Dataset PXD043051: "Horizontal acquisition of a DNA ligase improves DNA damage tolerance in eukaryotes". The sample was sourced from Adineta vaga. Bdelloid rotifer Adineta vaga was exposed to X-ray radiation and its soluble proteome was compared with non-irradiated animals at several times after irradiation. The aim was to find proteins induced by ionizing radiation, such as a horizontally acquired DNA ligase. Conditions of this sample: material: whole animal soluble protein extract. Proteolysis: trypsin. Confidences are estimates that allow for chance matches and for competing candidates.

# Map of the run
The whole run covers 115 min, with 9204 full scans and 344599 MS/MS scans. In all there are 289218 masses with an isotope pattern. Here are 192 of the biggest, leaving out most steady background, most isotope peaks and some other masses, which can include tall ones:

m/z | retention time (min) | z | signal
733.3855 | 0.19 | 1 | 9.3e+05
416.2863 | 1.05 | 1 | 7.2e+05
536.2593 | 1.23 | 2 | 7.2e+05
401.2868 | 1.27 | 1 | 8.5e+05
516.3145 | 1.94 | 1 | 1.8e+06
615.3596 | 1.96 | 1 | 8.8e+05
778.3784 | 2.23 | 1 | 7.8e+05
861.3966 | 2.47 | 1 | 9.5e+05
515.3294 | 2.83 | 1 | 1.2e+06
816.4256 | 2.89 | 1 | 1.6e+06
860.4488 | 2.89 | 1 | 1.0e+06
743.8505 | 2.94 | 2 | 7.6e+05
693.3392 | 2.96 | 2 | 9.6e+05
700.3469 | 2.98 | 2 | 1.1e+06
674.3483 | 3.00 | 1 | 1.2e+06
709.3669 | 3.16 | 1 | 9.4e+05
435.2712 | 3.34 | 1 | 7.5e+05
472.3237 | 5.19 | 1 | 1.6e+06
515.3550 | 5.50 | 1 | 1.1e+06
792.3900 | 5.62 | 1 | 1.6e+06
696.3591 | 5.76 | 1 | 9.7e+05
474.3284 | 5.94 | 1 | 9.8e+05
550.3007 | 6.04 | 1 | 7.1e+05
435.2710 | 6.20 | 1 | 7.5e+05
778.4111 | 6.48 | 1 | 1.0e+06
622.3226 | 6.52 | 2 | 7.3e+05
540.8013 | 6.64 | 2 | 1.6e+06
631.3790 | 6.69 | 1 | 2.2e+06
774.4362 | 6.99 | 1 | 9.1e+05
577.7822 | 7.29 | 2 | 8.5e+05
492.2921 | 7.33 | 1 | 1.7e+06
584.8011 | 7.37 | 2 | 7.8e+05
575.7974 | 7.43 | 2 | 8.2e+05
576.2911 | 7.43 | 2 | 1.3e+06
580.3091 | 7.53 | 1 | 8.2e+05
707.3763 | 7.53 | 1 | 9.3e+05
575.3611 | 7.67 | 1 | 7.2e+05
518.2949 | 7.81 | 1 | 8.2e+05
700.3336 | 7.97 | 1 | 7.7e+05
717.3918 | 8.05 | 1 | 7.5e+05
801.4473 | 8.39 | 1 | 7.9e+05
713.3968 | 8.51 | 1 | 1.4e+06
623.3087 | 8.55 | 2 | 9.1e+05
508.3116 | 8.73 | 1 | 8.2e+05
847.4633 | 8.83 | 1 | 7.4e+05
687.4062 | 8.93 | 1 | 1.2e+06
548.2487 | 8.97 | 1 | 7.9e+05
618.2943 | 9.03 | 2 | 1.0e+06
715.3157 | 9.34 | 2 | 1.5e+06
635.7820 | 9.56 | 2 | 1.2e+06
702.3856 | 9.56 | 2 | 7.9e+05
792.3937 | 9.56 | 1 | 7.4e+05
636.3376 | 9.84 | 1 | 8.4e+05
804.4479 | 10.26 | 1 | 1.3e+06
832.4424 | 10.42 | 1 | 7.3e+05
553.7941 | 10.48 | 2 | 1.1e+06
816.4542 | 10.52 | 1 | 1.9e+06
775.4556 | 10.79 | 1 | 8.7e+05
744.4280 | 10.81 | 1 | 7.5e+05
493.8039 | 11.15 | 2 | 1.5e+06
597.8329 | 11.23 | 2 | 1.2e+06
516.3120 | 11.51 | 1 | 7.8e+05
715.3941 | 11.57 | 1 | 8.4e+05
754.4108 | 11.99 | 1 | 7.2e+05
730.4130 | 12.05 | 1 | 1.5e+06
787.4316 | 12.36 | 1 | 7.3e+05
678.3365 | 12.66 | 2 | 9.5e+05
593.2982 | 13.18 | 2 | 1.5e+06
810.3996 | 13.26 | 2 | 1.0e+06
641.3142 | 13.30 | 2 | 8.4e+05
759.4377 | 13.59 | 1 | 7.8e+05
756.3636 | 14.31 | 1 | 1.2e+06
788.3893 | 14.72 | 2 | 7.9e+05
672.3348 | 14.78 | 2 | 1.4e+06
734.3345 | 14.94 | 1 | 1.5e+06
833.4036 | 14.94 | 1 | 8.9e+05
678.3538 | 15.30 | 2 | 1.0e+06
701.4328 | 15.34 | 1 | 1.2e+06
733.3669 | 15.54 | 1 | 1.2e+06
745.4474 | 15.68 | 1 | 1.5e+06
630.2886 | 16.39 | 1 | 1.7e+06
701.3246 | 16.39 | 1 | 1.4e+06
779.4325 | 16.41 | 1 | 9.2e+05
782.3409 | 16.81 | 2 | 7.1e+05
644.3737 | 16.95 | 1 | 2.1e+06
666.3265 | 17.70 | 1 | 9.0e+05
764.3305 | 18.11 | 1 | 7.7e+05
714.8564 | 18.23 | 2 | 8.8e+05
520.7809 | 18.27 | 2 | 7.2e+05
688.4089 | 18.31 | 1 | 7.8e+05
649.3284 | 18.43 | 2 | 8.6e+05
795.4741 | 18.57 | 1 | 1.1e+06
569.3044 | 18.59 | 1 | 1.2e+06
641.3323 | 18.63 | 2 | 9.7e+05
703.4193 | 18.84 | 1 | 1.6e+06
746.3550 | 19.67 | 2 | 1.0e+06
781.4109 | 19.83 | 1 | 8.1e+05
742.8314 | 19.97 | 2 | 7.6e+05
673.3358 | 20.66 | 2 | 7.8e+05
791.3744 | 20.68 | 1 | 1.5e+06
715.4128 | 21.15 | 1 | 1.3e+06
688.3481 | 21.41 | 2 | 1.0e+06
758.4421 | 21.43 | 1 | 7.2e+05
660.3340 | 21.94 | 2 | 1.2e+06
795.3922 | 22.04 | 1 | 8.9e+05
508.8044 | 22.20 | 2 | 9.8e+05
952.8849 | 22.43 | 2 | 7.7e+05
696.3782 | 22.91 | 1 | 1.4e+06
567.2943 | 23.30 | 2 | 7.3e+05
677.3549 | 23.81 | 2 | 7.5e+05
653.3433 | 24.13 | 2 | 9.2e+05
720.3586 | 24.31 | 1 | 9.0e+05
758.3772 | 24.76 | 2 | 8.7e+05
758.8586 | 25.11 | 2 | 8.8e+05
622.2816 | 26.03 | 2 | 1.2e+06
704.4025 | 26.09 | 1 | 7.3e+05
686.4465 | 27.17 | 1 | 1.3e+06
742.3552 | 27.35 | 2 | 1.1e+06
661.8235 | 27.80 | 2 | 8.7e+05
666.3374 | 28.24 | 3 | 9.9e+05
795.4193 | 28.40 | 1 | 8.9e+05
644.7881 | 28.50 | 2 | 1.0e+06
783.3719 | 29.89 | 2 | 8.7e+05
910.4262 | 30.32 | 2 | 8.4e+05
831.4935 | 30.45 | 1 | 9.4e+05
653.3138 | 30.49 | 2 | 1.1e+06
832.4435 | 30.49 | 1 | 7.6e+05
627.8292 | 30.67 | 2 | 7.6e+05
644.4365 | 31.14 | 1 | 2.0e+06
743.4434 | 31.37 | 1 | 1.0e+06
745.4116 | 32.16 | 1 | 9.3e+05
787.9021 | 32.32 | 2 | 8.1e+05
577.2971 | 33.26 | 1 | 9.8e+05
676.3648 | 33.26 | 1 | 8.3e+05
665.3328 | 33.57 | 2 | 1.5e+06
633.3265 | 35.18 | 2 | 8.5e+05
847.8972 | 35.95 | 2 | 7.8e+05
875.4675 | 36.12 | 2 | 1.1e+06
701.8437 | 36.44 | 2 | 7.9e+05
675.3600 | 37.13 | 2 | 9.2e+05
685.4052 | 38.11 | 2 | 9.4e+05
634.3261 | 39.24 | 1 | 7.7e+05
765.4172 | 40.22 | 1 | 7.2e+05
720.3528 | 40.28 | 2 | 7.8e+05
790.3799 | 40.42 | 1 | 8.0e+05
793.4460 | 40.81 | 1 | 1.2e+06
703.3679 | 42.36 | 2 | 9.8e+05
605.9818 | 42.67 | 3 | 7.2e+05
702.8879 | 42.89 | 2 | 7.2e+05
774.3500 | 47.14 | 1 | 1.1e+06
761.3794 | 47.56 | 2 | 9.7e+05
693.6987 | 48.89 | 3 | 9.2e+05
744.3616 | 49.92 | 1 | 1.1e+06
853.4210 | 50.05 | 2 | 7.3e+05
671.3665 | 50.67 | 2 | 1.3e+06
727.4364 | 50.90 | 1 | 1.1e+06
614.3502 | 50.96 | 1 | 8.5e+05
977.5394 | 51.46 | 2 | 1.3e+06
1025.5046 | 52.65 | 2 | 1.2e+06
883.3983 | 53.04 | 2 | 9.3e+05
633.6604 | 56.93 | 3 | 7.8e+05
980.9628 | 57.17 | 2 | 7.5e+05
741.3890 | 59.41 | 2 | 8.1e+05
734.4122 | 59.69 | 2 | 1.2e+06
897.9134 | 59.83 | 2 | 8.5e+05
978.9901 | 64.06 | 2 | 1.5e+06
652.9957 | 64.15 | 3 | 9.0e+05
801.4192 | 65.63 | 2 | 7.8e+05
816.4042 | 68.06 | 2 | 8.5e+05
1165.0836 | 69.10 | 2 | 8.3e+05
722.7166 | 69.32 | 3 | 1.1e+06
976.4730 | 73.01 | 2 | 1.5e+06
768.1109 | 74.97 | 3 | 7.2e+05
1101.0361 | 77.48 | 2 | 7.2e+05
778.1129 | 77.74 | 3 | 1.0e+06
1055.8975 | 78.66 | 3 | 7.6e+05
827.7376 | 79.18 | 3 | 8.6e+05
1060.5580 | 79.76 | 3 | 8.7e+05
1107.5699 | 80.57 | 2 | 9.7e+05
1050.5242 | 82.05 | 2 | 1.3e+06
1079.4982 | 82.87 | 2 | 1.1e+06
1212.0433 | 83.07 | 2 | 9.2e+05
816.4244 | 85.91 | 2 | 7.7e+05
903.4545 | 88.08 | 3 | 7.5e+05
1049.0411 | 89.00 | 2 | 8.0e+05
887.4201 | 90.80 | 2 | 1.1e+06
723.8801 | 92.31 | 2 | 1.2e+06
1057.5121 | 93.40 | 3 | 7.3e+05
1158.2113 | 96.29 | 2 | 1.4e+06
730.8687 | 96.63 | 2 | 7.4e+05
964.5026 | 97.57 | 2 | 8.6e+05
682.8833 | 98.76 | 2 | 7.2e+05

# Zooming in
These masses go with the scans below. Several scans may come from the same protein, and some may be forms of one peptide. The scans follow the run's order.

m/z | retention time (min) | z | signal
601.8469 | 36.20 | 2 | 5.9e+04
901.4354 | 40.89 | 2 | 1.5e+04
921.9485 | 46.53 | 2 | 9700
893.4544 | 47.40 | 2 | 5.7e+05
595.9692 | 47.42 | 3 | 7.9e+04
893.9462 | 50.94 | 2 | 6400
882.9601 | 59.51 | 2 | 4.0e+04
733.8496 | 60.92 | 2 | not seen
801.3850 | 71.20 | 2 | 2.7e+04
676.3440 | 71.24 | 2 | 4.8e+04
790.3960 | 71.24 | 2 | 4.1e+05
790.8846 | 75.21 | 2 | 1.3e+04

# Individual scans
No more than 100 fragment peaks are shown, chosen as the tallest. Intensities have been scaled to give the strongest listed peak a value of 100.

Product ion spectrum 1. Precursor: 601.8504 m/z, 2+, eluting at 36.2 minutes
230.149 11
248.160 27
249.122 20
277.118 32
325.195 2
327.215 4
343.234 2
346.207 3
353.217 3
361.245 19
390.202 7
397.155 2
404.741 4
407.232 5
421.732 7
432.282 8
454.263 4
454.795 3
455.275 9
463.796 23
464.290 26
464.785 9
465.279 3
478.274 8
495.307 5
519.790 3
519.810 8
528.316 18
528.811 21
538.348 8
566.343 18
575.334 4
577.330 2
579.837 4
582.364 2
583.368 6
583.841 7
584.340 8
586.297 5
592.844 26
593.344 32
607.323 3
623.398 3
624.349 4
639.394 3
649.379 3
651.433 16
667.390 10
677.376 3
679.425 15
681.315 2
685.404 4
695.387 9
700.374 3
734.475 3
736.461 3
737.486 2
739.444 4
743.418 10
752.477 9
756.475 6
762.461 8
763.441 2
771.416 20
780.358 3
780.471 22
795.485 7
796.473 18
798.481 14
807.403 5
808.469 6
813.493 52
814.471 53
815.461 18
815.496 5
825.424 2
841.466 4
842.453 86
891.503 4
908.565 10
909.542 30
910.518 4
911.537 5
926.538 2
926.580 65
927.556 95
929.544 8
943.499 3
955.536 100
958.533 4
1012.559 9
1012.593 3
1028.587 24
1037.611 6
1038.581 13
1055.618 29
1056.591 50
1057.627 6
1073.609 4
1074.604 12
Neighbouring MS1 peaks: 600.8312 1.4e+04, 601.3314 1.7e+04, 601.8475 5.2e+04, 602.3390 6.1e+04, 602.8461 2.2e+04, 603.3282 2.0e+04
Marked peaks: 230.149 -> y2-H2O; 248.160 -> y2; 249.122 -> a2; 277.118 -> b2; 327.215 -> int LGR; 343.234 -> y3-H2O; 353.217 -> int PAAL; 361.245 -> y3; 390.202 -> b3; 421.732 -> b8 2+; 432.282 -> y4; 454.795 -> y9-H2O 2+; 455.275 -> y9-NH3 2+; 463.796 -> y9 2+; 478.274 -> b9 2+; 519.790 -> b10-H2O 2+; 519.810 -> y10-NH3 2+; 528.316 -> y10 2+; 582.364 -> y6-H2O; 586.297 -> b5-NH3; 592.844 -> prec-H2O 2+; 593.344 -> prec-NH3 2+; 700.374 -> b6; 739.444 -> y7-NH3; 743.418 -> a7; 756.475 -> y7; 771.416 -> b7; 795.485 -> y8-H2O; 796.473 -> y8-NH3; 813.493 -> y8; 825.424 -> b8-NH3; 842.453 -> b8; 908.565 -> y9-H2O; 909.542 -> y9-NH3; 926.580 -> y9; 955.536 -> b9; 1028.587 -> a10; 1037.611 -> y10-H2O; 1038.581 -> b10-H2O; 1055.618 -> y10; 1056.591 -> b10
Putative peptide: FELGRPAALTK
Confidence: 99%
Protein: 40S ribosomal protein S8 (EDS130_LOCUS31768, A0A815FG25, Adineta ricciae)

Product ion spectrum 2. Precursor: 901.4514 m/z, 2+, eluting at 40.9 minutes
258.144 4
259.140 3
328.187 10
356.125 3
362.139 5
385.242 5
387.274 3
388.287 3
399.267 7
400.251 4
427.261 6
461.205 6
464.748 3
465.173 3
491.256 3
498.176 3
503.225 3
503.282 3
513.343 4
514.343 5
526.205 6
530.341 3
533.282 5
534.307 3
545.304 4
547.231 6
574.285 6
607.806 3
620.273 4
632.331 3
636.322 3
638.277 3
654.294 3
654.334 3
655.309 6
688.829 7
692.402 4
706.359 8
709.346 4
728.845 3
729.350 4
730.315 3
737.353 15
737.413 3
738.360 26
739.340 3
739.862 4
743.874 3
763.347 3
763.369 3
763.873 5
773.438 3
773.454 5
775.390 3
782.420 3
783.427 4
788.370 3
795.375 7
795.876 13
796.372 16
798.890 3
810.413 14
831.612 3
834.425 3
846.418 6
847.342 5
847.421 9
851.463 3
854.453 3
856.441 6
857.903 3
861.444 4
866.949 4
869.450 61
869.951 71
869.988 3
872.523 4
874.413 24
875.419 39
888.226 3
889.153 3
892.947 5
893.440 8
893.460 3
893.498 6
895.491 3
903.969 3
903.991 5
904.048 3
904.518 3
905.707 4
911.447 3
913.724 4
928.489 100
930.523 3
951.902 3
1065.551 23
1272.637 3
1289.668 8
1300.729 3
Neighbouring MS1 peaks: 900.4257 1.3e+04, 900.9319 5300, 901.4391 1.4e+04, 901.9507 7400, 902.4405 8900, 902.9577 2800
Marked peaks: 328.187 -> b3; 362.139 -> int DVM[Oxidation]; 387.274 -> y3; 427.261 -> b4; 464.748 -> y8 2+; 533.282 -> y9 2+; 574.285 -> b5; 655.309 -> int PSNNEL; 728.845 -> y12-H2O 2+; 729.350 -> y12-NH3 2+; 737.353 -> b6; 795.375 -> y13 2+; 810.413 -> b7-CH4SO; 846.418 -> a7; 869.450 -> prec-CH4SO 2+; 869.951 -> prec-CH4SO 2+ 13C; 874.413 -> b7; 892.947 -> prec-NH3 2+; 911.447 -> y8-NH3; 928.489 -> y8; 1065.551 -> y9
Putative peptide: VIDVM[Oxidation]YHPSNNELVR
Confidence: 99%
Protein: 40S ribosomal protein S8 (EDS130_LOCUS31768, A0A815FG25, Adineta ricciae)

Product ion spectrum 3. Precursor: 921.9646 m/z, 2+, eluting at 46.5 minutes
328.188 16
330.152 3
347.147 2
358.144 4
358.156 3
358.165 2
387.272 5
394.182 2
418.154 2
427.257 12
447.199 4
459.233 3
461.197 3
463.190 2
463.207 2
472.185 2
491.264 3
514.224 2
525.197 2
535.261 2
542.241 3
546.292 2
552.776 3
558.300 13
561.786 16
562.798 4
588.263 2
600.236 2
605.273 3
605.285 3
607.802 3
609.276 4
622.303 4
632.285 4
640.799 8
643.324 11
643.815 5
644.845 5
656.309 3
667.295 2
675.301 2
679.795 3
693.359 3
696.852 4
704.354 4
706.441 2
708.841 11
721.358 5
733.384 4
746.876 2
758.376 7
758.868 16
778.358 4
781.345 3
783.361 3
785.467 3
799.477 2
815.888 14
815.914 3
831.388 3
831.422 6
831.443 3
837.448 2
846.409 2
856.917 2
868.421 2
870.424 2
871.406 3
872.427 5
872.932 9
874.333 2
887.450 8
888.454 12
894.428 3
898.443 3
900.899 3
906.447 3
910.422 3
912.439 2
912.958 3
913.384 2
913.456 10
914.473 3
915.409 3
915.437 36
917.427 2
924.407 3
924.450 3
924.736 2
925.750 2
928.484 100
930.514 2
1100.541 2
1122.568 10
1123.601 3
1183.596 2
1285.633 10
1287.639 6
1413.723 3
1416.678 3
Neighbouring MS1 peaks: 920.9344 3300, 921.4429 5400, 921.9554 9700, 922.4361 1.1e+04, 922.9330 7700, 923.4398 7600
Against scan 2, this peptide measures about 41.03 Da heavier. Shared peaks include scan 2's b3, b4, y3 and y8. Shifted by that mass, divided by the ion's charge: that scan's b7 to 915.437, y13 2+ to 815.888.
Marked peaks: 328.188 -> b3; 387.272 -> y3; 394.182 -> int VMY; 427.257 -> b4; 542.241 -> int YH[Carbamidomethyl]PS; 552.776 -> y9-H2O 2+; 558.300 -> b5; 561.786 -> y9 2+; 588.263 -> int VMYH[Carbamidomethyl]; 643.324 -> y10 2+; 708.841 -> y11 2+; 721.358 -> b6; 758.376 -> y12 2+; 815.888 -> y13 2+; 831.422 -> y7; 872.427 -> y14 2+; 872.932 -> y14 2+ 13C; 887.450 -> a7; 912.958 -> prec-H2O 2+; 913.456 -> prec-NH3 2+; 915.437 -> b7; 928.484 -> y8; 1122.568 -> y9; 1285.633 -> y10; 1416.678 -> y11
Putative peptide: VIDVMYH[Carbamidomethyl]PSNNELVR
Confidence: 90%
Protein: 40S ribosomal protein S8 (EDS130_LOCUS31768, A0A815FG25, Adineta ricciae)

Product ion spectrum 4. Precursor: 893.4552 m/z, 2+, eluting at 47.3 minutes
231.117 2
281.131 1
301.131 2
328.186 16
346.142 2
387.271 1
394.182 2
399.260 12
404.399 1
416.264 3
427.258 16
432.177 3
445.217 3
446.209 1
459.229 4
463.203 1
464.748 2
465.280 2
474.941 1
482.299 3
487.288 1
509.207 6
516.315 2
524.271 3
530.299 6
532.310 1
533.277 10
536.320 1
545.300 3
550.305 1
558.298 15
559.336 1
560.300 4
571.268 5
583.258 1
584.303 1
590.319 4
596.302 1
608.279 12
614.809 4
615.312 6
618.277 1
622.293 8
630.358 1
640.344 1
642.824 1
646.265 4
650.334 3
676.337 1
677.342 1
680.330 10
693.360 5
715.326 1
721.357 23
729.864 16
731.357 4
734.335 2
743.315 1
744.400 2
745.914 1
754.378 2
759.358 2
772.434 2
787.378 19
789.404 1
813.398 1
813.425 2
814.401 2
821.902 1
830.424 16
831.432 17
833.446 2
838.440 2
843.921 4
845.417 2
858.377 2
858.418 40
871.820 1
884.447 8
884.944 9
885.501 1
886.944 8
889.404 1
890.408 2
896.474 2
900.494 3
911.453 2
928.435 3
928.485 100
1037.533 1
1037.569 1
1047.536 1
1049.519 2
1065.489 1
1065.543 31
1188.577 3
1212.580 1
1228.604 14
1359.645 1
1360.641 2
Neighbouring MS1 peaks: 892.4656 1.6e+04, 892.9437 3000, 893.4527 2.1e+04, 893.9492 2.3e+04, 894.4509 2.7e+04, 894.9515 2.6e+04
Relative to scan 3, the neutral mass is about 57.02 Da lighter. Shared peaks include that scan's b3, b4, b5, b6, y3, y7 and y8. Shifted by that mass, divided by the ion's charge: that scan's b7 to 858.418, y9 to 1065.543, y9 2+ to 533.277, y10 to 1228.604, y10 2+ to 614.809.
Marked peaks: 231.117 -> int VM; 301.131 -> int YH; 328.186 -> b3; 346.142 -> int DVM; 387.271 -> y3; 394.182 -> int VMY; 399.260 -> a4; 427.258 -> b4; 459.229 -> int IDVM; 464.748 -> y8 2+; 509.207 -> int DVMY; 516.315 -> y4; 524.271 -> y9-H2O 2+; 530.299 -> a5; 533.277 -> y9 2+; 558.298 -> b5; 614.809 -> y10 2+; 615.312 -> y10 2+ 13C; 630.358 -> y5; 680.330 -> y11 2+; 693.360 -> a6; 721.357 -> b6; 729.864 -> y12 2+; 744.400 -> y6; 787.378 -> y13 2+; 813.425 -> y7-H2O; 814.401 -> y7-NH3; 830.424 -> a7; 831.432 -> y7; 843.921 -> y14 2+; 858.418 -> b7; 884.447 -> prec-H2O 2+; 884.944 -> prec-NH3 2+; 911.453 -> y8-NH3; 928.485 -> y8; 1047.536 -> y9-H2O; 1065.543 -> y9; 1228.604 -> y10; 1359.645 -> y11; 1360.641 -> y11 13C
Putative peptide: VIDVMYHPSNNELVR
Confidence: 99%
Protein: 40S ribosomal protein S8 (EDS130_LOCUS31768, A0A815FG25, Adineta ricciae)

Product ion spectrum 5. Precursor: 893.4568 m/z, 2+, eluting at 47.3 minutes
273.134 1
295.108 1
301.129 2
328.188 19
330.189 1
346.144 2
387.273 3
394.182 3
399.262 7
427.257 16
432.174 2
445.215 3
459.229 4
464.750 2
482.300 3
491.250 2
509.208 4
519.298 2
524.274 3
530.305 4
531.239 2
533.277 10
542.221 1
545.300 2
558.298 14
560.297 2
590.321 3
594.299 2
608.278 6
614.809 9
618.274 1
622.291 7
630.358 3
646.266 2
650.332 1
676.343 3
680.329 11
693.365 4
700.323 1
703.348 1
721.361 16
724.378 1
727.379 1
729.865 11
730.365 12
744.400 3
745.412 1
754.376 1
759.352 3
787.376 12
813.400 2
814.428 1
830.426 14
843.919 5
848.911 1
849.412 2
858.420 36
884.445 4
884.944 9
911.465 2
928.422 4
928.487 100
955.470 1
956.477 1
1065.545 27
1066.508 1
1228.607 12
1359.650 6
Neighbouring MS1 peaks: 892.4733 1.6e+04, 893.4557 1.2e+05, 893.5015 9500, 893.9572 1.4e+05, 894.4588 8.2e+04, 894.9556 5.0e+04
Same precursor as scan 4 and at about the same time. The peaks in common include scan 4's y9 2+, y10, y10 2+, y11, y11 2+, y12 2+, y13 2+ and y14 2+.
Marked peaks: 273.134 -> int YH-CO; 301.129 -> int YH; 328.188 -> b3; 346.144 -> int DVM; 387.273 -> y3; 394.182 -> int VMY; 399.262 -> a4; 427.257 -> b4; 432.174 -> int MYH; 459.229 -> int IDVM; 464.750 -> y8 2+; 509.208 -> int DVMY; 524.274 -> y9-H2O 2+; 530.305 -> a5; 531.239 -> int VMYH; 533.277 -> y9 2+; 542.221 -> int PSNNE; 558.298 -> b5; 614.809 -> y10 2+; 630.358 -> y5; 680.329 -> y11 2+; 693.365 -> a6; 700.323 -> b12 2+; 703.348 -> b6-H2O; 721.361 -> b6; 727.379 -> y6-NH3; 729.865 -> y12 2+; 730.365 -> y12 2+ 13C; 744.400 -> y6; 787.376 -> y13 2+; 830.426 -> a7; 843.919 -> y14 2+; 858.420 -> b7; 884.445 -> prec-H2O 2+; 884.944 -> prec-NH3 2+; 911.465 -> y8-NH3; 928.487 -> y8; 955.470 -> b8; 956.477 -> b8 13C; 1065.545 -> y9; 1228.607 -> y10; 1359.650 -> y11
Putative peptide: VIDVMYHPSNNELVR
Confidence: 99%
Protein: 40S ribosomal protein S8 (EDS130_LOCUS31768, A0A815FG25, Adineta ricciae)

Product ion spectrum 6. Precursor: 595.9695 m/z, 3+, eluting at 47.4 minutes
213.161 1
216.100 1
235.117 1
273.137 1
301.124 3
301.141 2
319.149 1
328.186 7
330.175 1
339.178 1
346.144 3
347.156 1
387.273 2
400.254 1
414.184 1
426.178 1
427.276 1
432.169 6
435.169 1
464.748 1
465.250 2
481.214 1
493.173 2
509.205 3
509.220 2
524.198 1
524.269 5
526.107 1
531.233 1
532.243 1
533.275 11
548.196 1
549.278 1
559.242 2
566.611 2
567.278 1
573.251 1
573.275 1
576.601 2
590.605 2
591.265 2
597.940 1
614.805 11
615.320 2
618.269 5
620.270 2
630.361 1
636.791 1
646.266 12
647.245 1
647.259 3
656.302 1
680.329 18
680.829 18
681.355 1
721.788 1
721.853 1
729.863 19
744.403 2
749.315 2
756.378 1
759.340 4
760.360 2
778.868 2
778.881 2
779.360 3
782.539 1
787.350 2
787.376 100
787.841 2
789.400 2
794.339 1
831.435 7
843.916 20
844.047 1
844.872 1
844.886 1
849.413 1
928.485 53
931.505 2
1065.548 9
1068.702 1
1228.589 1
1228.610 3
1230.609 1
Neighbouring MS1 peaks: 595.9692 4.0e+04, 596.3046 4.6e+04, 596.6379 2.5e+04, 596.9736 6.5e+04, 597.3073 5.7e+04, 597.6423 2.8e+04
Same neutral mass as scan 4, at another charge and at about the same time. Shared peaks include scan 4's y9, y9 2+, y10, y10 2+, y11 2+, y12 2+, y13 2+ and y14 2+.
Marked peaks: 213.161 -> b2; 328.186 -> b3; 346.144 -> int DVM; 387.273 -> y3; 432.169 -> int MYH; 464.748 -> y8 2+; 509.205 -> int DVMY; 524.269 -> y9-H2O 2+; 533.275 -> y9 2+; 614.805 -> y10 2+; 630.361 -> y5; 680.329 -> y11 2+; 680.829 -> y11 2+ 13C; 729.863 -> y12 2+; 744.403 -> y6; 778.868 -> y13-NH3 2+; 787.376 -> y13 2+; 831.435 -> y7; 843.916 -> y14 2+; 928.485 -> y8; 1065.548 -> y9; 1228.610 -> y10
Putative peptide: VIDVMYHPSNNELVR
Confidence: 99%
Protein: 40S ribosomal protein S8 (EDS130_LOCUS31768, A0A815FG25, Adineta ricciae)

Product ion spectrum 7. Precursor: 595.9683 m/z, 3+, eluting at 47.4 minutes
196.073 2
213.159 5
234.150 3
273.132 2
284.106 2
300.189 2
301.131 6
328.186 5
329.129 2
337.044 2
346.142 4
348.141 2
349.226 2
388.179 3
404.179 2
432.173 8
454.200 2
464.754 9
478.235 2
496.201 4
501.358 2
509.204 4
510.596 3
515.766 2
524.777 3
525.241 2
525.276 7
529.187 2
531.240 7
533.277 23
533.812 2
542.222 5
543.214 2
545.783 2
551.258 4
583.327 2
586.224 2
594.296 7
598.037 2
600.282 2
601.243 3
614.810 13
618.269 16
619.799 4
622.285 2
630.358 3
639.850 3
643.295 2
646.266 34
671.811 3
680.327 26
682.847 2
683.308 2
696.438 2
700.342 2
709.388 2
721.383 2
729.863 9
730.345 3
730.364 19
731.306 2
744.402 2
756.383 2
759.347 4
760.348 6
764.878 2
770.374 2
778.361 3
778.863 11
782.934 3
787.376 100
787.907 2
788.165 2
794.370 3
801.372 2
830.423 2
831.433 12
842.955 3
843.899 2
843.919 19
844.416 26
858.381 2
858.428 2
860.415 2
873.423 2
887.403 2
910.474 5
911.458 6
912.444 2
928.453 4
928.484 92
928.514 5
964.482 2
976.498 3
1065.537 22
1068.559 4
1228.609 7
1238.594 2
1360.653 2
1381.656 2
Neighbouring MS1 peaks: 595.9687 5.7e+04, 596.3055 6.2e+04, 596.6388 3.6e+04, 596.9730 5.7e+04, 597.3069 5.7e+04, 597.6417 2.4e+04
The same precursor as scan 6 and at about the same time. Shared peaks include that scan's y9, y9 2+, y10, y10 2+, y11 2+, y12 2+, y13 2+ and y14 2+.
Marked peaks: 213.159 -> b2; 300.189 -> a3; 301.131 -> int YH; 328.186 -> b3; 346.142 -> int DVM; 432.173 -> int MYH; 464.754 -> y8 2+; 478.235 -> b8 2+; 509.204 -> int DVMY; 531.240 -> int VMYH; 533.277 -> y9 2+; 542.222 -> int PSNNE; 614.810 -> y10 2+; 630.358 -> y5; 671.811 -> y11-NH3 2+; 680.327 -> y11 2+; 729.863 -> y12 2+; 744.402 -> y6; 778.361 -> y13-H2O 2+; 778.863 -> y13-NH3 2+; 787.376 -> y13 2+; 830.423 -> a7; 831.433 -> y7; 843.919 -> y14 2+; 844.416 -> y14 2+ 13C; 858.428 -> b7; 910.474 -> y8-H2O; 911.458 -> y8-NH3; 928.484 -> y8; 1065.537 -> y9; 1228.609 -> y10
Putative peptide: VIDVMYHPSNNELVR
Confidence: 99%
Protein: 40S ribosomal protein S8 (EDS130_LOCUS31768, A0A815FG25, Adineta ricciae)

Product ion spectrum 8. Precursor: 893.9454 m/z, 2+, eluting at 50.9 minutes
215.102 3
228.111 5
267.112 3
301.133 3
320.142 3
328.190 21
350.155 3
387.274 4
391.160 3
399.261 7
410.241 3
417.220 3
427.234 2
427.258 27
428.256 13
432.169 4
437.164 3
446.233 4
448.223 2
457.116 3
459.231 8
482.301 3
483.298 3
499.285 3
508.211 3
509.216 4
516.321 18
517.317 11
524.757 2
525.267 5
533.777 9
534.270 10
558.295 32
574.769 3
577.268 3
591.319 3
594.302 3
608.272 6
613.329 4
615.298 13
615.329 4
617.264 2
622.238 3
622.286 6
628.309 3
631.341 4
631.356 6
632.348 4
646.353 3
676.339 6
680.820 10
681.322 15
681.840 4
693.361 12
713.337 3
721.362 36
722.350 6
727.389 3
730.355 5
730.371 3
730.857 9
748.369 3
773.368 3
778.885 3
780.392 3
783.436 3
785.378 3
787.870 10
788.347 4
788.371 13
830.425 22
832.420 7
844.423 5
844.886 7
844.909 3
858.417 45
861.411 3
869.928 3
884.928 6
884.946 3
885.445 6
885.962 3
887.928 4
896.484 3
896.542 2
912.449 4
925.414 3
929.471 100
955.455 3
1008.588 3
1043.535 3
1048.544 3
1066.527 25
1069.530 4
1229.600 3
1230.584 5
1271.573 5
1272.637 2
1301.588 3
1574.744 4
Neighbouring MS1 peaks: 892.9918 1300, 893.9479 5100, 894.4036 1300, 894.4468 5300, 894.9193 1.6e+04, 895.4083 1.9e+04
Compared with scan 5, the neutral mass is about 0.98 Da heavier. Shared peaks include scan 5's b3, b4, b5, b6, b7, b8 and y3. Shifted by that mass, divided by the ion's charge: scan 5's y5 to 631.341, y8 to 929.471, y9 to 1066.527, y9 2+ to 533.777, y10 to 1229.600.
Marked peaks: 215.102 -> int DV; 301.133 -> int YH; 328.190 -> b3; 387.274 -> y3; 399.261 -> a4; 427.258 -> b4; 432.169 -> int MYH; 459.231 -> int IDVM; 499.285 -> y4-NH3; 516.321 -> y4; 524.757 -> y9-H2O 2+; 533.777 -> y9 2+; 558.295 -> b5; 613.329 -> y5-H2O; 615.298 -> y10 2+; 631.341 -> y5; 680.820 -> y11 2+; 681.322 -> y11 2+ 13C; 721.362 -> b6; 730.355 -> y12 2+; 730.857 -> y12 2+ 13C; 787.870 -> y13 2+; 788.371 -> y13 2+ 13C; 830.425 -> a7; 832.420 -> y7; 844.423 -> y14 2+; 858.417 -> b7; 884.946 -> prec-H2O 2+; 885.445 -> prec-NH3 2+; 912.449 -> y8-NH3; 929.471 -> y8; 955.455 -> b8; 1066.527 -> y9; 1229.600 -> y10; 1271.573 -> b11; 1574.744 -> y13
Putative peptide: VIDVMYHPSNN[Deamidated]ELVR
Confidence: 98%
Protein: 40S ribosomal protein S8 (EDS130_LOCUS31768, A0A815FG25, Adineta ricciae)

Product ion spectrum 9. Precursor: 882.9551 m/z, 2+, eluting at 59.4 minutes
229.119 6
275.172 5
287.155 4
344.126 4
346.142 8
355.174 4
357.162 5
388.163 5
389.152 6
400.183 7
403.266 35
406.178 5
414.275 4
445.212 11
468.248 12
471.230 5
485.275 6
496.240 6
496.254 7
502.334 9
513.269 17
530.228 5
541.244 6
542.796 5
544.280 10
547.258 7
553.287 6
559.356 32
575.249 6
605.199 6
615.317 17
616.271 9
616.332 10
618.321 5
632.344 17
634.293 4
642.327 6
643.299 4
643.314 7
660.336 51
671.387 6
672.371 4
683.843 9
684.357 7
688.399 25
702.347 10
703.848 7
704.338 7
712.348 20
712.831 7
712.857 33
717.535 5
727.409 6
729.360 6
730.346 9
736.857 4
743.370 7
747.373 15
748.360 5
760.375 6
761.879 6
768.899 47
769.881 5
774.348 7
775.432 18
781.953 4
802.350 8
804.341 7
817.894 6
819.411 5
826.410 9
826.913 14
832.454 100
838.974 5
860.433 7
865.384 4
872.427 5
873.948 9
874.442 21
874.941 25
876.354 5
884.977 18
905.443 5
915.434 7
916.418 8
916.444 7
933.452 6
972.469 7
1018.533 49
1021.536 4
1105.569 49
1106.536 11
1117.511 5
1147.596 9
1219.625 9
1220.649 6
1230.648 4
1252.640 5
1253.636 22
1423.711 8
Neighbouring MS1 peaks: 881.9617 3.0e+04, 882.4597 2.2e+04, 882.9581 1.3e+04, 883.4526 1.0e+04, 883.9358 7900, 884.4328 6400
Marked peaks: 229.119 -> b2; 400.183 -> int DIGN; 403.266 -> y3; 485.275 -> a5; 496.240 -> b5-NH3; 502.334 -> y4; 513.269 -> b5; 544.280 -> y10-H2O 2+; 553.287 -> y10 2+; 559.356 -> y5; 632.344 -> a6; 642.327 -> b6-H2O; 643.314 -> b6-NH3; 660.336 -> b6; 683.843 -> y12 2+; 688.399 -> y6; 703.848 -> y13-NH3 2+; 712.348 -> y13 2+; 729.360 -> b7-H2O; 730.346 -> b7-NH3; 747.373 -> b7; 760.375 -> y14-NH3 2+; 768.899 -> y14 2+; 775.432 -> y7; 817.894 -> y15-NH3 2+; 826.410 -> y15 2+; 826.913 -> y15 2+ 13C; 832.454 -> y8; 873.948 -> prec-H2O 2+; 874.442 -> prec-NH3 2+; 874.941 -> prec-NH3 2+ 13C; 915.434 -> b8-H2O; 916.418 -> b8-NH3; 916.444 -> b8-H2O 13C; 933.452 -> b8; 972.469 -> b9-H2O; 1018.533 -> y9; 1105.569 -> y10; 1252.640 -> y11; 1423.711 -> y13
Putative peptide: LDIGNFSWGSEGVAK[Carbamidomethyl]K
Confidence: 70%
Alternatives: something else 30%
Protein: a variant or close relative of 40S ribosomal protein S8 (EDS130_LOCUS31768, A0A815FG25, Adineta ricciae), if the peptide is right

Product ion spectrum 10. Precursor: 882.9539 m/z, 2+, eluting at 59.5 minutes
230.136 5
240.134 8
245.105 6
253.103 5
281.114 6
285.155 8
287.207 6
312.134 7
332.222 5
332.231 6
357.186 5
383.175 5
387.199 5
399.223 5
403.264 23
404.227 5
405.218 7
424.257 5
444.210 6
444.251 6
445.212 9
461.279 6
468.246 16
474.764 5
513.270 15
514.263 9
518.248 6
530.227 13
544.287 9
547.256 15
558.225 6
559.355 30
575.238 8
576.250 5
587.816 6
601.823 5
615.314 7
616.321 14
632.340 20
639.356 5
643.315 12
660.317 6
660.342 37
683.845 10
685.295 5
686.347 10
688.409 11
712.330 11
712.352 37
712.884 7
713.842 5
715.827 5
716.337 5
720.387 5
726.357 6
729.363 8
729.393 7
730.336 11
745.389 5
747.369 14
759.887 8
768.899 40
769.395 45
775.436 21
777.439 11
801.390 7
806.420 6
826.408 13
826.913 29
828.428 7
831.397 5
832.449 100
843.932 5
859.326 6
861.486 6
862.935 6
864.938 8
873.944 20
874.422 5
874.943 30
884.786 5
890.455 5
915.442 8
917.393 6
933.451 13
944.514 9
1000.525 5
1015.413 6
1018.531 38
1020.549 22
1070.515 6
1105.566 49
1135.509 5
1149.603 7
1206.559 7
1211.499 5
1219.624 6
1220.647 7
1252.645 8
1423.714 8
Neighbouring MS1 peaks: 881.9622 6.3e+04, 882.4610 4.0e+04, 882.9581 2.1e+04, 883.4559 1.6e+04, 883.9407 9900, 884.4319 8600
Marked peaks: 285.155 -> int IGN; 332.231 -> y2; 399.223 -> b4; 403.264 -> y3; 513.270 -> b5; 544.287 -> y10-H2O 2+; 559.355 -> y5; 632.340 -> a6; 643.315 -> b6-NH3; 660.342 -> b6; 683.845 -> y12 2+; 688.409 -> y6; 712.352 -> y13 2+; 729.363 -> b7-H2O; 730.336 -> b7-NH3; 747.369 -> b7; 759.887 -> y14-H2O 2+; 768.899 -> y14 2+; 769.395 -> y14 2+ 13C; 775.436 -> y7; 801.390 -> b15-NH3 2+; 826.408 -> y15 2+; 832.449 -> y8; 873.944 -> prec-H2O 2+; 874.422 -> prec-NH3 2+; 915.442 -> b8-H2O; 933.451 -> b8; 1000.525 -> y9-H2O; 1018.531 -> y9; 1105.566 -> y10; 1206.559 -> b11; 1252.645 -> y11; 1423.714 -> y13
Putative peptide: LDIGNFSWGSEGVAK[Carbamidomethyl]K
Confidence: 70%
Alternatives: something else 30%
Protein: a variant or close relative of 40S ribosomal protein S8 (EDS130_LOCUS31768, A0A815FG25, Adineta ricciae), if the peptide is right

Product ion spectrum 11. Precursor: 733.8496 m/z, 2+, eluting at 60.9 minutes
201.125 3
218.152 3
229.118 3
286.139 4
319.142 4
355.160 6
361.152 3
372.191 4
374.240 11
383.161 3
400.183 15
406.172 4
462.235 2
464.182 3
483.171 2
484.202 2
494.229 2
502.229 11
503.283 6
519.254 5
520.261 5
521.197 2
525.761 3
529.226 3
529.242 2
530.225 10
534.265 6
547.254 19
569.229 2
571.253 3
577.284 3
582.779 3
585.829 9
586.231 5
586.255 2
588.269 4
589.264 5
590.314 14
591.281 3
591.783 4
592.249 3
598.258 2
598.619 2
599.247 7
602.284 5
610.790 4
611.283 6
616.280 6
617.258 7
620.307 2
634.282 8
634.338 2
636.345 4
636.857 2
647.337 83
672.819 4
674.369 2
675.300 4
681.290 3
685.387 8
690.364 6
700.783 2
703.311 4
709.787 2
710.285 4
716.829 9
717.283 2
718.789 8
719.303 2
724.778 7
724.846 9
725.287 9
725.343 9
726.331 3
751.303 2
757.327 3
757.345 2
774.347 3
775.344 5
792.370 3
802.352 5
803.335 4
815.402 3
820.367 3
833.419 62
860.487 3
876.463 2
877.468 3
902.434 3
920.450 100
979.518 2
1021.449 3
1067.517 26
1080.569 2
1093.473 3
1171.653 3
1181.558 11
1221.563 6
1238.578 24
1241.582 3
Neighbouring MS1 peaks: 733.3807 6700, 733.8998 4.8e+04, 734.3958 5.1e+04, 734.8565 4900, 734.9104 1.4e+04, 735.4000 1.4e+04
Marked peaks: 201.125 -> a2; 218.152 -> y2; 229.118 -> b2; 286.139 -> b3; 319.142 -> int GNF; 372.191 -> a4; 374.240 -> y4; 383.161 -> b4-NH3; 400.183 -> b4; 406.172 -> int GNFS; 503.283 -> y5; 519.254 -> a5; 529.242 -> b5-H2O; 530.225 -> b5-NH3; 534.265 -> y10 2+; 547.254 -> b5; 582.779 -> y11-NH3 2+; 590.314 -> y6; 591.281 -> y11 2+; 591.783 -> y11 2+ 13C; 610.790 -> y12-H2O 2+; 611.283 -> y12-NH3 2+; 616.280 -> b6-H2O; 617.258 -> b6-NH3; 634.282 -> b6; 647.337 -> y7; 724.846 -> prec-H2O 2+; 725.343 -> prec-NH3 2+; 792.370 -> a7; 802.352 -> b7-H2O; 803.335 -> b7-NH3; 815.402 -> y8-H2O; 820.367 -> b7; 833.419 -> y8; 902.434 -> y9-H2O; 920.450 -> y9; 1067.517 -> y10; 1093.473 -> b10; 1181.558 -> y11; 1221.563 -> y12-NH3; 1238.578 -> y12
Putative peptide: DIGNFSWGSEGVAK
Confidence: 99%
Protein: a variant or close relative of 40S ribosomal protein S8 (EDS130_LOCUS31768, A0A815FG25, Adineta ricciae)

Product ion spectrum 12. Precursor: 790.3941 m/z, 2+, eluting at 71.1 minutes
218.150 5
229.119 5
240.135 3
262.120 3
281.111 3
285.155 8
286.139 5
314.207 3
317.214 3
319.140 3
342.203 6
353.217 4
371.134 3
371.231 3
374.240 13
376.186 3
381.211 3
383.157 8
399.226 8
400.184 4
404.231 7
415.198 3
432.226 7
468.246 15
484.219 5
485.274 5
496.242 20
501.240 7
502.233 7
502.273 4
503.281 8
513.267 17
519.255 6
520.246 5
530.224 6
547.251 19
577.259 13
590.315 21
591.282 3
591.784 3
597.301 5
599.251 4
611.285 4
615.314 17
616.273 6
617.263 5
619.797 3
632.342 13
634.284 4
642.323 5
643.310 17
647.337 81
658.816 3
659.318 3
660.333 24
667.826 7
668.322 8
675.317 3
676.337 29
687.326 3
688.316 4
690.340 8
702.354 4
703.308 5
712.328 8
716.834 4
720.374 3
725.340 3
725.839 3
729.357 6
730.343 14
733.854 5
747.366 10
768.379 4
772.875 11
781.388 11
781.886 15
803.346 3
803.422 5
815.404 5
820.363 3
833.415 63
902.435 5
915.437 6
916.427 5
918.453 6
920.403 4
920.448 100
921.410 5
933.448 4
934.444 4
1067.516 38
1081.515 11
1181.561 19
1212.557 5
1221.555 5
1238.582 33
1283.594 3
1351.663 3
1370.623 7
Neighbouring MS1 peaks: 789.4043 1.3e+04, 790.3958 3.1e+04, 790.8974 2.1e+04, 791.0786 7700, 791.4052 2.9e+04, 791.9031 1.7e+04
Against scan 11, the neutral mass is about 113.09 Da heavier. The peaks in common include scan 11's y6, y7, y8, y9, y10, y11, y11 2+ and y12. Moved by the same mass: that scan's b2 to 342.203 (b3 here), b3 to 399.226 (b4 here), b4 to 513.267 (b5 here), b5 to 660.333 (b6 here), b6 to 747.366 (b7 here).
Marked peaks: 218.150 -> y2; 229.119 -> b2; 262.120 -> int NF; 285.155 -> int IGN; 286.139 -> int DIG; 314.207 -> a3; 319.140 -> int GNF; 342.203 -> b3; 371.231 -> a4; 374.240 -> y4; 381.211 -> b4-H2O; 399.226 -> b4; 400.184 -> int DIGN; 432.226 -> int IGNF; 485.274 -> y5-H2O; 496.242 -> b5-NH3; 503.281 -> y5; 513.267 -> b5; 590.315 -> y6; 591.282 -> y11 2+; 591.784 -> y11 2+ 13C; 611.285 -> y12-NH3 2+; 619.797 -> y12 2+; 632.342 -> a6; 642.323 -> b6-H2O; 643.310 -> b6-NH3; 647.337 -> y7; 660.333 -> b6; 667.826 -> y13-NH3 2+; 668.322 -> y13-NH3 2+ 13C; 676.337 -> y13 2+; 725.340 -> y14-NH3 2+; 725.839 -> y14-NH3 2+ 13C; 729.357 -> b7-H2O; 730.343 -> b7-NH3; 733.854 -> y14 2+; 747.366 -> b7; 781.388 -> prec-H2O 2+; 781.886 -> prec-NH3 2+; 815.404 -> y8-H2O; 833.415 -> y8; 902.435 -> y9-H2O; 915.437 -> b8-H2O; 916.427 -> b8-NH3; 920.448 -> y9; 933.448 -> b8; 934.444 -> b8 13C; 1067.516 -> y10; 1181.561 -> y11; 1221.555 -> y12-NH3; 1238.582 -> y12; 1351.663 -> y13
Putative peptide: LDIGNFSWGSEGVAK
Confidence: 99%
Protein: a variant or close relative of 40S ribosomal protein S8 (EDS130_LOCUS31768, A0A815FG25, Adineta ricciae)

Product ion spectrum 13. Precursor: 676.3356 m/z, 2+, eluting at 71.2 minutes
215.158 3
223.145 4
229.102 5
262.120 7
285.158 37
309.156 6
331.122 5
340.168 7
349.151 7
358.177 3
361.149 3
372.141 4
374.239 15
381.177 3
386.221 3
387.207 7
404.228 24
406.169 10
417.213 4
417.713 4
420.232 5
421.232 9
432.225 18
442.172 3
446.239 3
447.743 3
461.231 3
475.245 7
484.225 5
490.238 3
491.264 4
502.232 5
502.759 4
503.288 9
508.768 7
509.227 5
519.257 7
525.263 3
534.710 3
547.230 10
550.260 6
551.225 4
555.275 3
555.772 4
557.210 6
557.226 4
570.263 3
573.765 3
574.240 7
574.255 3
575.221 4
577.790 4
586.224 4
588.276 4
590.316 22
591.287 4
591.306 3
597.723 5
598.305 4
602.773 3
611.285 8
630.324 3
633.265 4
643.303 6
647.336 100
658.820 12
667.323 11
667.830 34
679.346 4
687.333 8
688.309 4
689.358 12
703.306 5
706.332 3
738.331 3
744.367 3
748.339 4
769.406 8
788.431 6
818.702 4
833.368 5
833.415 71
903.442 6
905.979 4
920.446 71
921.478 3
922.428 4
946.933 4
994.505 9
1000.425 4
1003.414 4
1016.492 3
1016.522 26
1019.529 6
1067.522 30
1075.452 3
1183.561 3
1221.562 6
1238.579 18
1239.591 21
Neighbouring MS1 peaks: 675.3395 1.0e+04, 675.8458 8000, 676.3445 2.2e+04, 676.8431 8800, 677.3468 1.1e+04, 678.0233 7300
Compared with scan 11, this peptide measures about 115.03 Da lighter. Recurring here: scan 11's y5, y6, y7, y8, y9, y10, y11 2+ and y12. Shifted by that mass: scan 11's b4 to 285.158 (b3 here), b5 to 432.225 (b4 here), b6 to 519.257 (b5 here).
Marked peaks: 262.120 -> int NF; 285.158 -> b3; 349.151 -> int NFS; 374.239 -> y4; 404.228 -> a4; 417.213 -> y8 2+; 432.225 -> b4; 491.264 -> a5; 502.232 -> b5-NH3; 503.288 -> y5; 519.257 -> b5; 525.263 -> y10-H2O 2+; 590.316 -> y6; 591.287 -> y11 2+; 611.285 -> y12-NH3 2+; 647.336 -> y7; 667.323 -> prec-H2O 2+; 667.830 -> prec-NH3 2+; 687.333 -> b6-H2O; 688.309 -> b6-NH3; 833.415 -> y8; 920.446 -> y9; 1067.522 -> y10; 1221.562 -> y12-NH3; 1238.579 -> y12; 1239.591 -> y12 13C
Putative peptide: IGNFSWGSEGVAK
Confidence: 99%
Protein: a variant or close relative of 40S ribosomal protein S8 (EDS130_LOCUS31768, A0A815FG25, Adineta ricciae)

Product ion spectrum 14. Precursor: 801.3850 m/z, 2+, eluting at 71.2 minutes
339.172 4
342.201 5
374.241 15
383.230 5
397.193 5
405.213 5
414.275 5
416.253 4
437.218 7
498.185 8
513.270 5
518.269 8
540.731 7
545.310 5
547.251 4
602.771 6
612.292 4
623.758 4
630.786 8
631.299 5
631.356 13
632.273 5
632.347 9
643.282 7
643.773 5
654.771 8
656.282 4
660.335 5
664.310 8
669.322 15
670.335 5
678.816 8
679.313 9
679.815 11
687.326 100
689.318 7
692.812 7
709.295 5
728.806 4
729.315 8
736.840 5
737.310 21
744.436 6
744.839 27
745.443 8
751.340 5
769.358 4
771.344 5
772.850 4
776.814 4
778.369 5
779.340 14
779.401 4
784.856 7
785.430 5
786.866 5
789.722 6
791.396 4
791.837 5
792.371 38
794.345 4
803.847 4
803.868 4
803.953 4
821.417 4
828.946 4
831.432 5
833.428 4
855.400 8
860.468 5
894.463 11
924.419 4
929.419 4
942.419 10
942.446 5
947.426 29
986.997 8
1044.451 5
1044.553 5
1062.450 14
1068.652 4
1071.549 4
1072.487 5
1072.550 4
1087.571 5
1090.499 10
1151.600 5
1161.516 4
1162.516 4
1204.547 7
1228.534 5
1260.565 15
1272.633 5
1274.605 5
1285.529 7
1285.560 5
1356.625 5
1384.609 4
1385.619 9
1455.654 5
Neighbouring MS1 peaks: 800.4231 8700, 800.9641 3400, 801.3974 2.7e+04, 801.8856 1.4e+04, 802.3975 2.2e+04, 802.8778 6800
Relative to scan 12, the neutral mass is about 21.98 Da heavier. Recurring here: that scan's b3, b5, b6 and y4. Shifted by that mass: scan 12's y6 to 612.292, y7 to 669.322, y8 to 855.400, y9 to 942.419, y12 to 1260.565.
Marked peaks: 342.201 -> b3; 374.241 -> y4; 513.270 -> b5; 612.292 -> y6; 630.786 -> y12 2+; 660.335 -> b6; 669.322 -> y7; 678.816 -> y13-NH3 2+; 679.313 -> y13-NH3 2+ 13C; 679.815 -> y13-NH3 2+ 13C2; 687.326 -> y13 2+; 744.839 -> y14 2+; 792.371 -> prec-H2O 2+; 855.400 -> y8; 924.419 -> y9-H2O; 942.419 -> y9; 1072.487 -> y10-NH3; 1228.534 -> b11; 1260.565 -> y12; 1285.560 -> b12; 1356.625 -> y13-NH3; 1384.609 -> b13; 1455.654 -> b14
Putative peptide: LDIGNFSWGSEGVAK with a sodium ion in place of a proton (+21.982 Da) (unlocalised)
Confidence: 90%
Protein: a variant or close relative of 40S ribosomal protein S8 (EDS130_LOCUS31768, A0A815FG25, Adineta ricciae)

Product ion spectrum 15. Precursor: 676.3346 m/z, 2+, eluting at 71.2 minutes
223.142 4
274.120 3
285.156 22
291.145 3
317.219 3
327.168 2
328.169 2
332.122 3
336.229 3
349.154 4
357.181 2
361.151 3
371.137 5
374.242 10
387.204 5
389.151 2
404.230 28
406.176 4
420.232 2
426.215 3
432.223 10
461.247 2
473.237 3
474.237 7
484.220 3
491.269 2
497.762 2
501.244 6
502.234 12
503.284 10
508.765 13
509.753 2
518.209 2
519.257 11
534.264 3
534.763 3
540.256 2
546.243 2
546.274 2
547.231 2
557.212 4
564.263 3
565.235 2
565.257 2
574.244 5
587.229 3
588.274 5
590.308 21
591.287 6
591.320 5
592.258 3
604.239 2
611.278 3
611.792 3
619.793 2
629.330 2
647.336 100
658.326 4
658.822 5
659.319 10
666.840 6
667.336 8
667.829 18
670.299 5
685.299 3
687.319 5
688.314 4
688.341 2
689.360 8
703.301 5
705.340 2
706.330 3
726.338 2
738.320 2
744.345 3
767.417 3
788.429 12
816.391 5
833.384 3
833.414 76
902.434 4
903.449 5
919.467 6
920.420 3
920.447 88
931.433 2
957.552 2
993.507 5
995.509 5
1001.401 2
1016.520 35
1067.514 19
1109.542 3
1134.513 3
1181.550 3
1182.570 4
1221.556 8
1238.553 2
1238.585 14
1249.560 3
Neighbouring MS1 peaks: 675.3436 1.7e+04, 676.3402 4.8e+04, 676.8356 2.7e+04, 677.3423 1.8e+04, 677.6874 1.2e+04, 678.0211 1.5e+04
The same precursor as scan 13 and at about the same time. Shared peaks include that scan's y5, y6, y7, y8, y9, y10, y11 2+ and y12.
Marked peaks: 274.120 -> int SW; 285.156 -> b3; 317.219 -> y3; 349.154 -> int NFS; 374.242 -> y4; 404.230 -> a4; 432.223 -> b4; 501.244 -> b5-H2O; 502.234 -> b5-NH3; 503.284 -> y5; 519.257 -> b5; 534.264 -> y10 2+; 534.763 -> y10 2+ 13C; 590.308 -> y6; 591.287 -> y11 2+; 611.278 -> y12-NH3 2+; 619.793 -> y12 2+; 629.330 -> y7-H2O; 647.336 -> y7; 667.336 -> prec-H2O 2+; 667.829 -> prec-NH3 2+; 687.319 -> b6-H2O; 688.314 -> b6-NH3; 705.340 -> b6; 744.345 -> b7-H2O; 816.391 -> y8-NH3; 833.414 -> y8; 902.434 -> y9-H2O; 920.447 -> y9; 1067.514 -> y10; 1134.513 -> b11; 1181.550 -> y11; 1221.556 -> y12-NH3; 1238.585 -> y12
Putative peptide: IGNFSWGSEGVAK
Confidence: 99%
Protein: a variant or close relative of 40S ribosomal protein S8 (EDS130_LOCUS31768, A0A815FG25, Adineta ricciae)

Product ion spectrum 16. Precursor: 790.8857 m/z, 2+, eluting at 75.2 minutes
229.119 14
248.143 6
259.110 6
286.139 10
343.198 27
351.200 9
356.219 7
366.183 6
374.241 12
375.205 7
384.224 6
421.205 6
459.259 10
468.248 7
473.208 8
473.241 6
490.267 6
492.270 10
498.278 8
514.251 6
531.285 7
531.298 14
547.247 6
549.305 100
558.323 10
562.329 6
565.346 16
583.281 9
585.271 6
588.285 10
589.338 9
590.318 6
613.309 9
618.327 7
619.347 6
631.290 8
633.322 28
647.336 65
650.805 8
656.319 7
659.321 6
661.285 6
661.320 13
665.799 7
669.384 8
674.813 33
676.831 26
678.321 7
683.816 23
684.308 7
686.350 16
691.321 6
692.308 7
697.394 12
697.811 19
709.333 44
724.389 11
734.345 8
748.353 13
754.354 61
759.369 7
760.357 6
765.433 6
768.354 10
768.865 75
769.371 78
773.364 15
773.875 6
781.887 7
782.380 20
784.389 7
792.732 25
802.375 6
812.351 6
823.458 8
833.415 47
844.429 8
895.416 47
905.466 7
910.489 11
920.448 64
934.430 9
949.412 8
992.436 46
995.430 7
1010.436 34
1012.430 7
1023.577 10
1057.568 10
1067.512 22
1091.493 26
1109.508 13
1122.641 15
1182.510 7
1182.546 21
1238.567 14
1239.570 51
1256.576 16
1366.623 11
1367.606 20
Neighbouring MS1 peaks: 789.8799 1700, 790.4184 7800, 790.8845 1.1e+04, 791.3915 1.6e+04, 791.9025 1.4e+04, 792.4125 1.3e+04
Against scan 12, this peptide measures about 0.98 Da heavier. Shared peaks include scan 12's b2, y4, y6, y7, y8, y9 and y10. Shifted by that mass: that scan's b5 to 514.251, b6 to 661.320, b7 to 748.353, b8 to 934.430, y11 to 1182.546.
Marked peaks: 229.119 -> b2; 286.139 -> int DIG; 374.241 -> y4; 514.251 -> b5; 590.318 -> y6; 633.322 -> a6; 647.336 -> y7; 661.320 -> b6; 676.831 -> y13 2+; 734.345 -> y14 2+; 748.353 -> b7; 781.887 -> prec-H2O 2+; 833.415 -> y8; 920.448 -> y9; 934.430 -> b8; 1067.512 -> y10; 1182.546 -> y11; 1239.570 -> y12
Putative peptide: LDIGN[Deamidated]FSWGSEGVAK
Confidence: 99%
Protein: a variant or close relative of 40S ribosomal protein S8 (EDS130_LOCUS31768, A0A815FG25, Adineta ricciae)

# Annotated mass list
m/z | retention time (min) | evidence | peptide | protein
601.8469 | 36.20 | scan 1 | FELGRPAALTK | 40S ribosomal protein S8 (A0A815FG25)
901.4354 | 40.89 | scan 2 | VIDVM[Oxidation]YHPSNNELVR | 40S ribosomal protein S8 (A0A815FG25)
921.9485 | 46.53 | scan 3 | VIDVMYH[Carbamidomethyl]PSNNELVR | 40S ribosomal protein S8 (A0A815FG25)
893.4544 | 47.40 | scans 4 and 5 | VIDVMYHPSNNELVR | 40S ribosomal protein S8 (A0A815FG25)
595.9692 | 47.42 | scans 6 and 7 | VIDVMYHPSNNELVR | 40S ribosomal protein S8 (A0A815FG25)
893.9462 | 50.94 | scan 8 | VIDVMYHPSNN[Deamidated]ELVR | 40S ribosomal protein S8 (A0A815FG25)
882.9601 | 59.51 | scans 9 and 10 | LDIGNFSWGSEGVAK[Carbamidomethyl]K (uncertain) | a variant or close relative of 40S ribosomal protein S8 (A0A815FG25), if the peptide is right
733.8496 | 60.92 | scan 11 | DIGNFSWGSEGVAK | a variant or close relative of 40S ribosomal protein S8 (A0A815FG25)
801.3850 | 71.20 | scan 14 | LDIGNFSWGSEGVAK, carrying a sodium ion in place of a proton (+21.982 Da) at an undetermined site | a variant or close relative of 40S ribosomal protein S8 (A0A815FG25)
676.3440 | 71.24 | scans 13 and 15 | IGNFSWGSEGVAK | a variant or close relative of 40S ribosomal protein S8 (A0A815FG25)
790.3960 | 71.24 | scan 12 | LDIGNFSWGSEGVAK | a variant or close relative of 40S ribosomal protein S8 (A0A815FG25)
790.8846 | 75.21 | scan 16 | LDIGN[Deamidated]FSWGSEGVAK | a variant or close relative of 40S ribosomal protein S8 (A0A815FG25)

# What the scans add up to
- Scans 1, 2, 3, 4, 5, 6, 7, 8, 11, 12, 13, 14, 15 and 16: 5 peptides of 40S ribosomal protein S8 (EDS130_LOCUS31768, A0A815FG25, Adineta ricciae) or of its close relatives. Scans 9 and 10 may belong here too.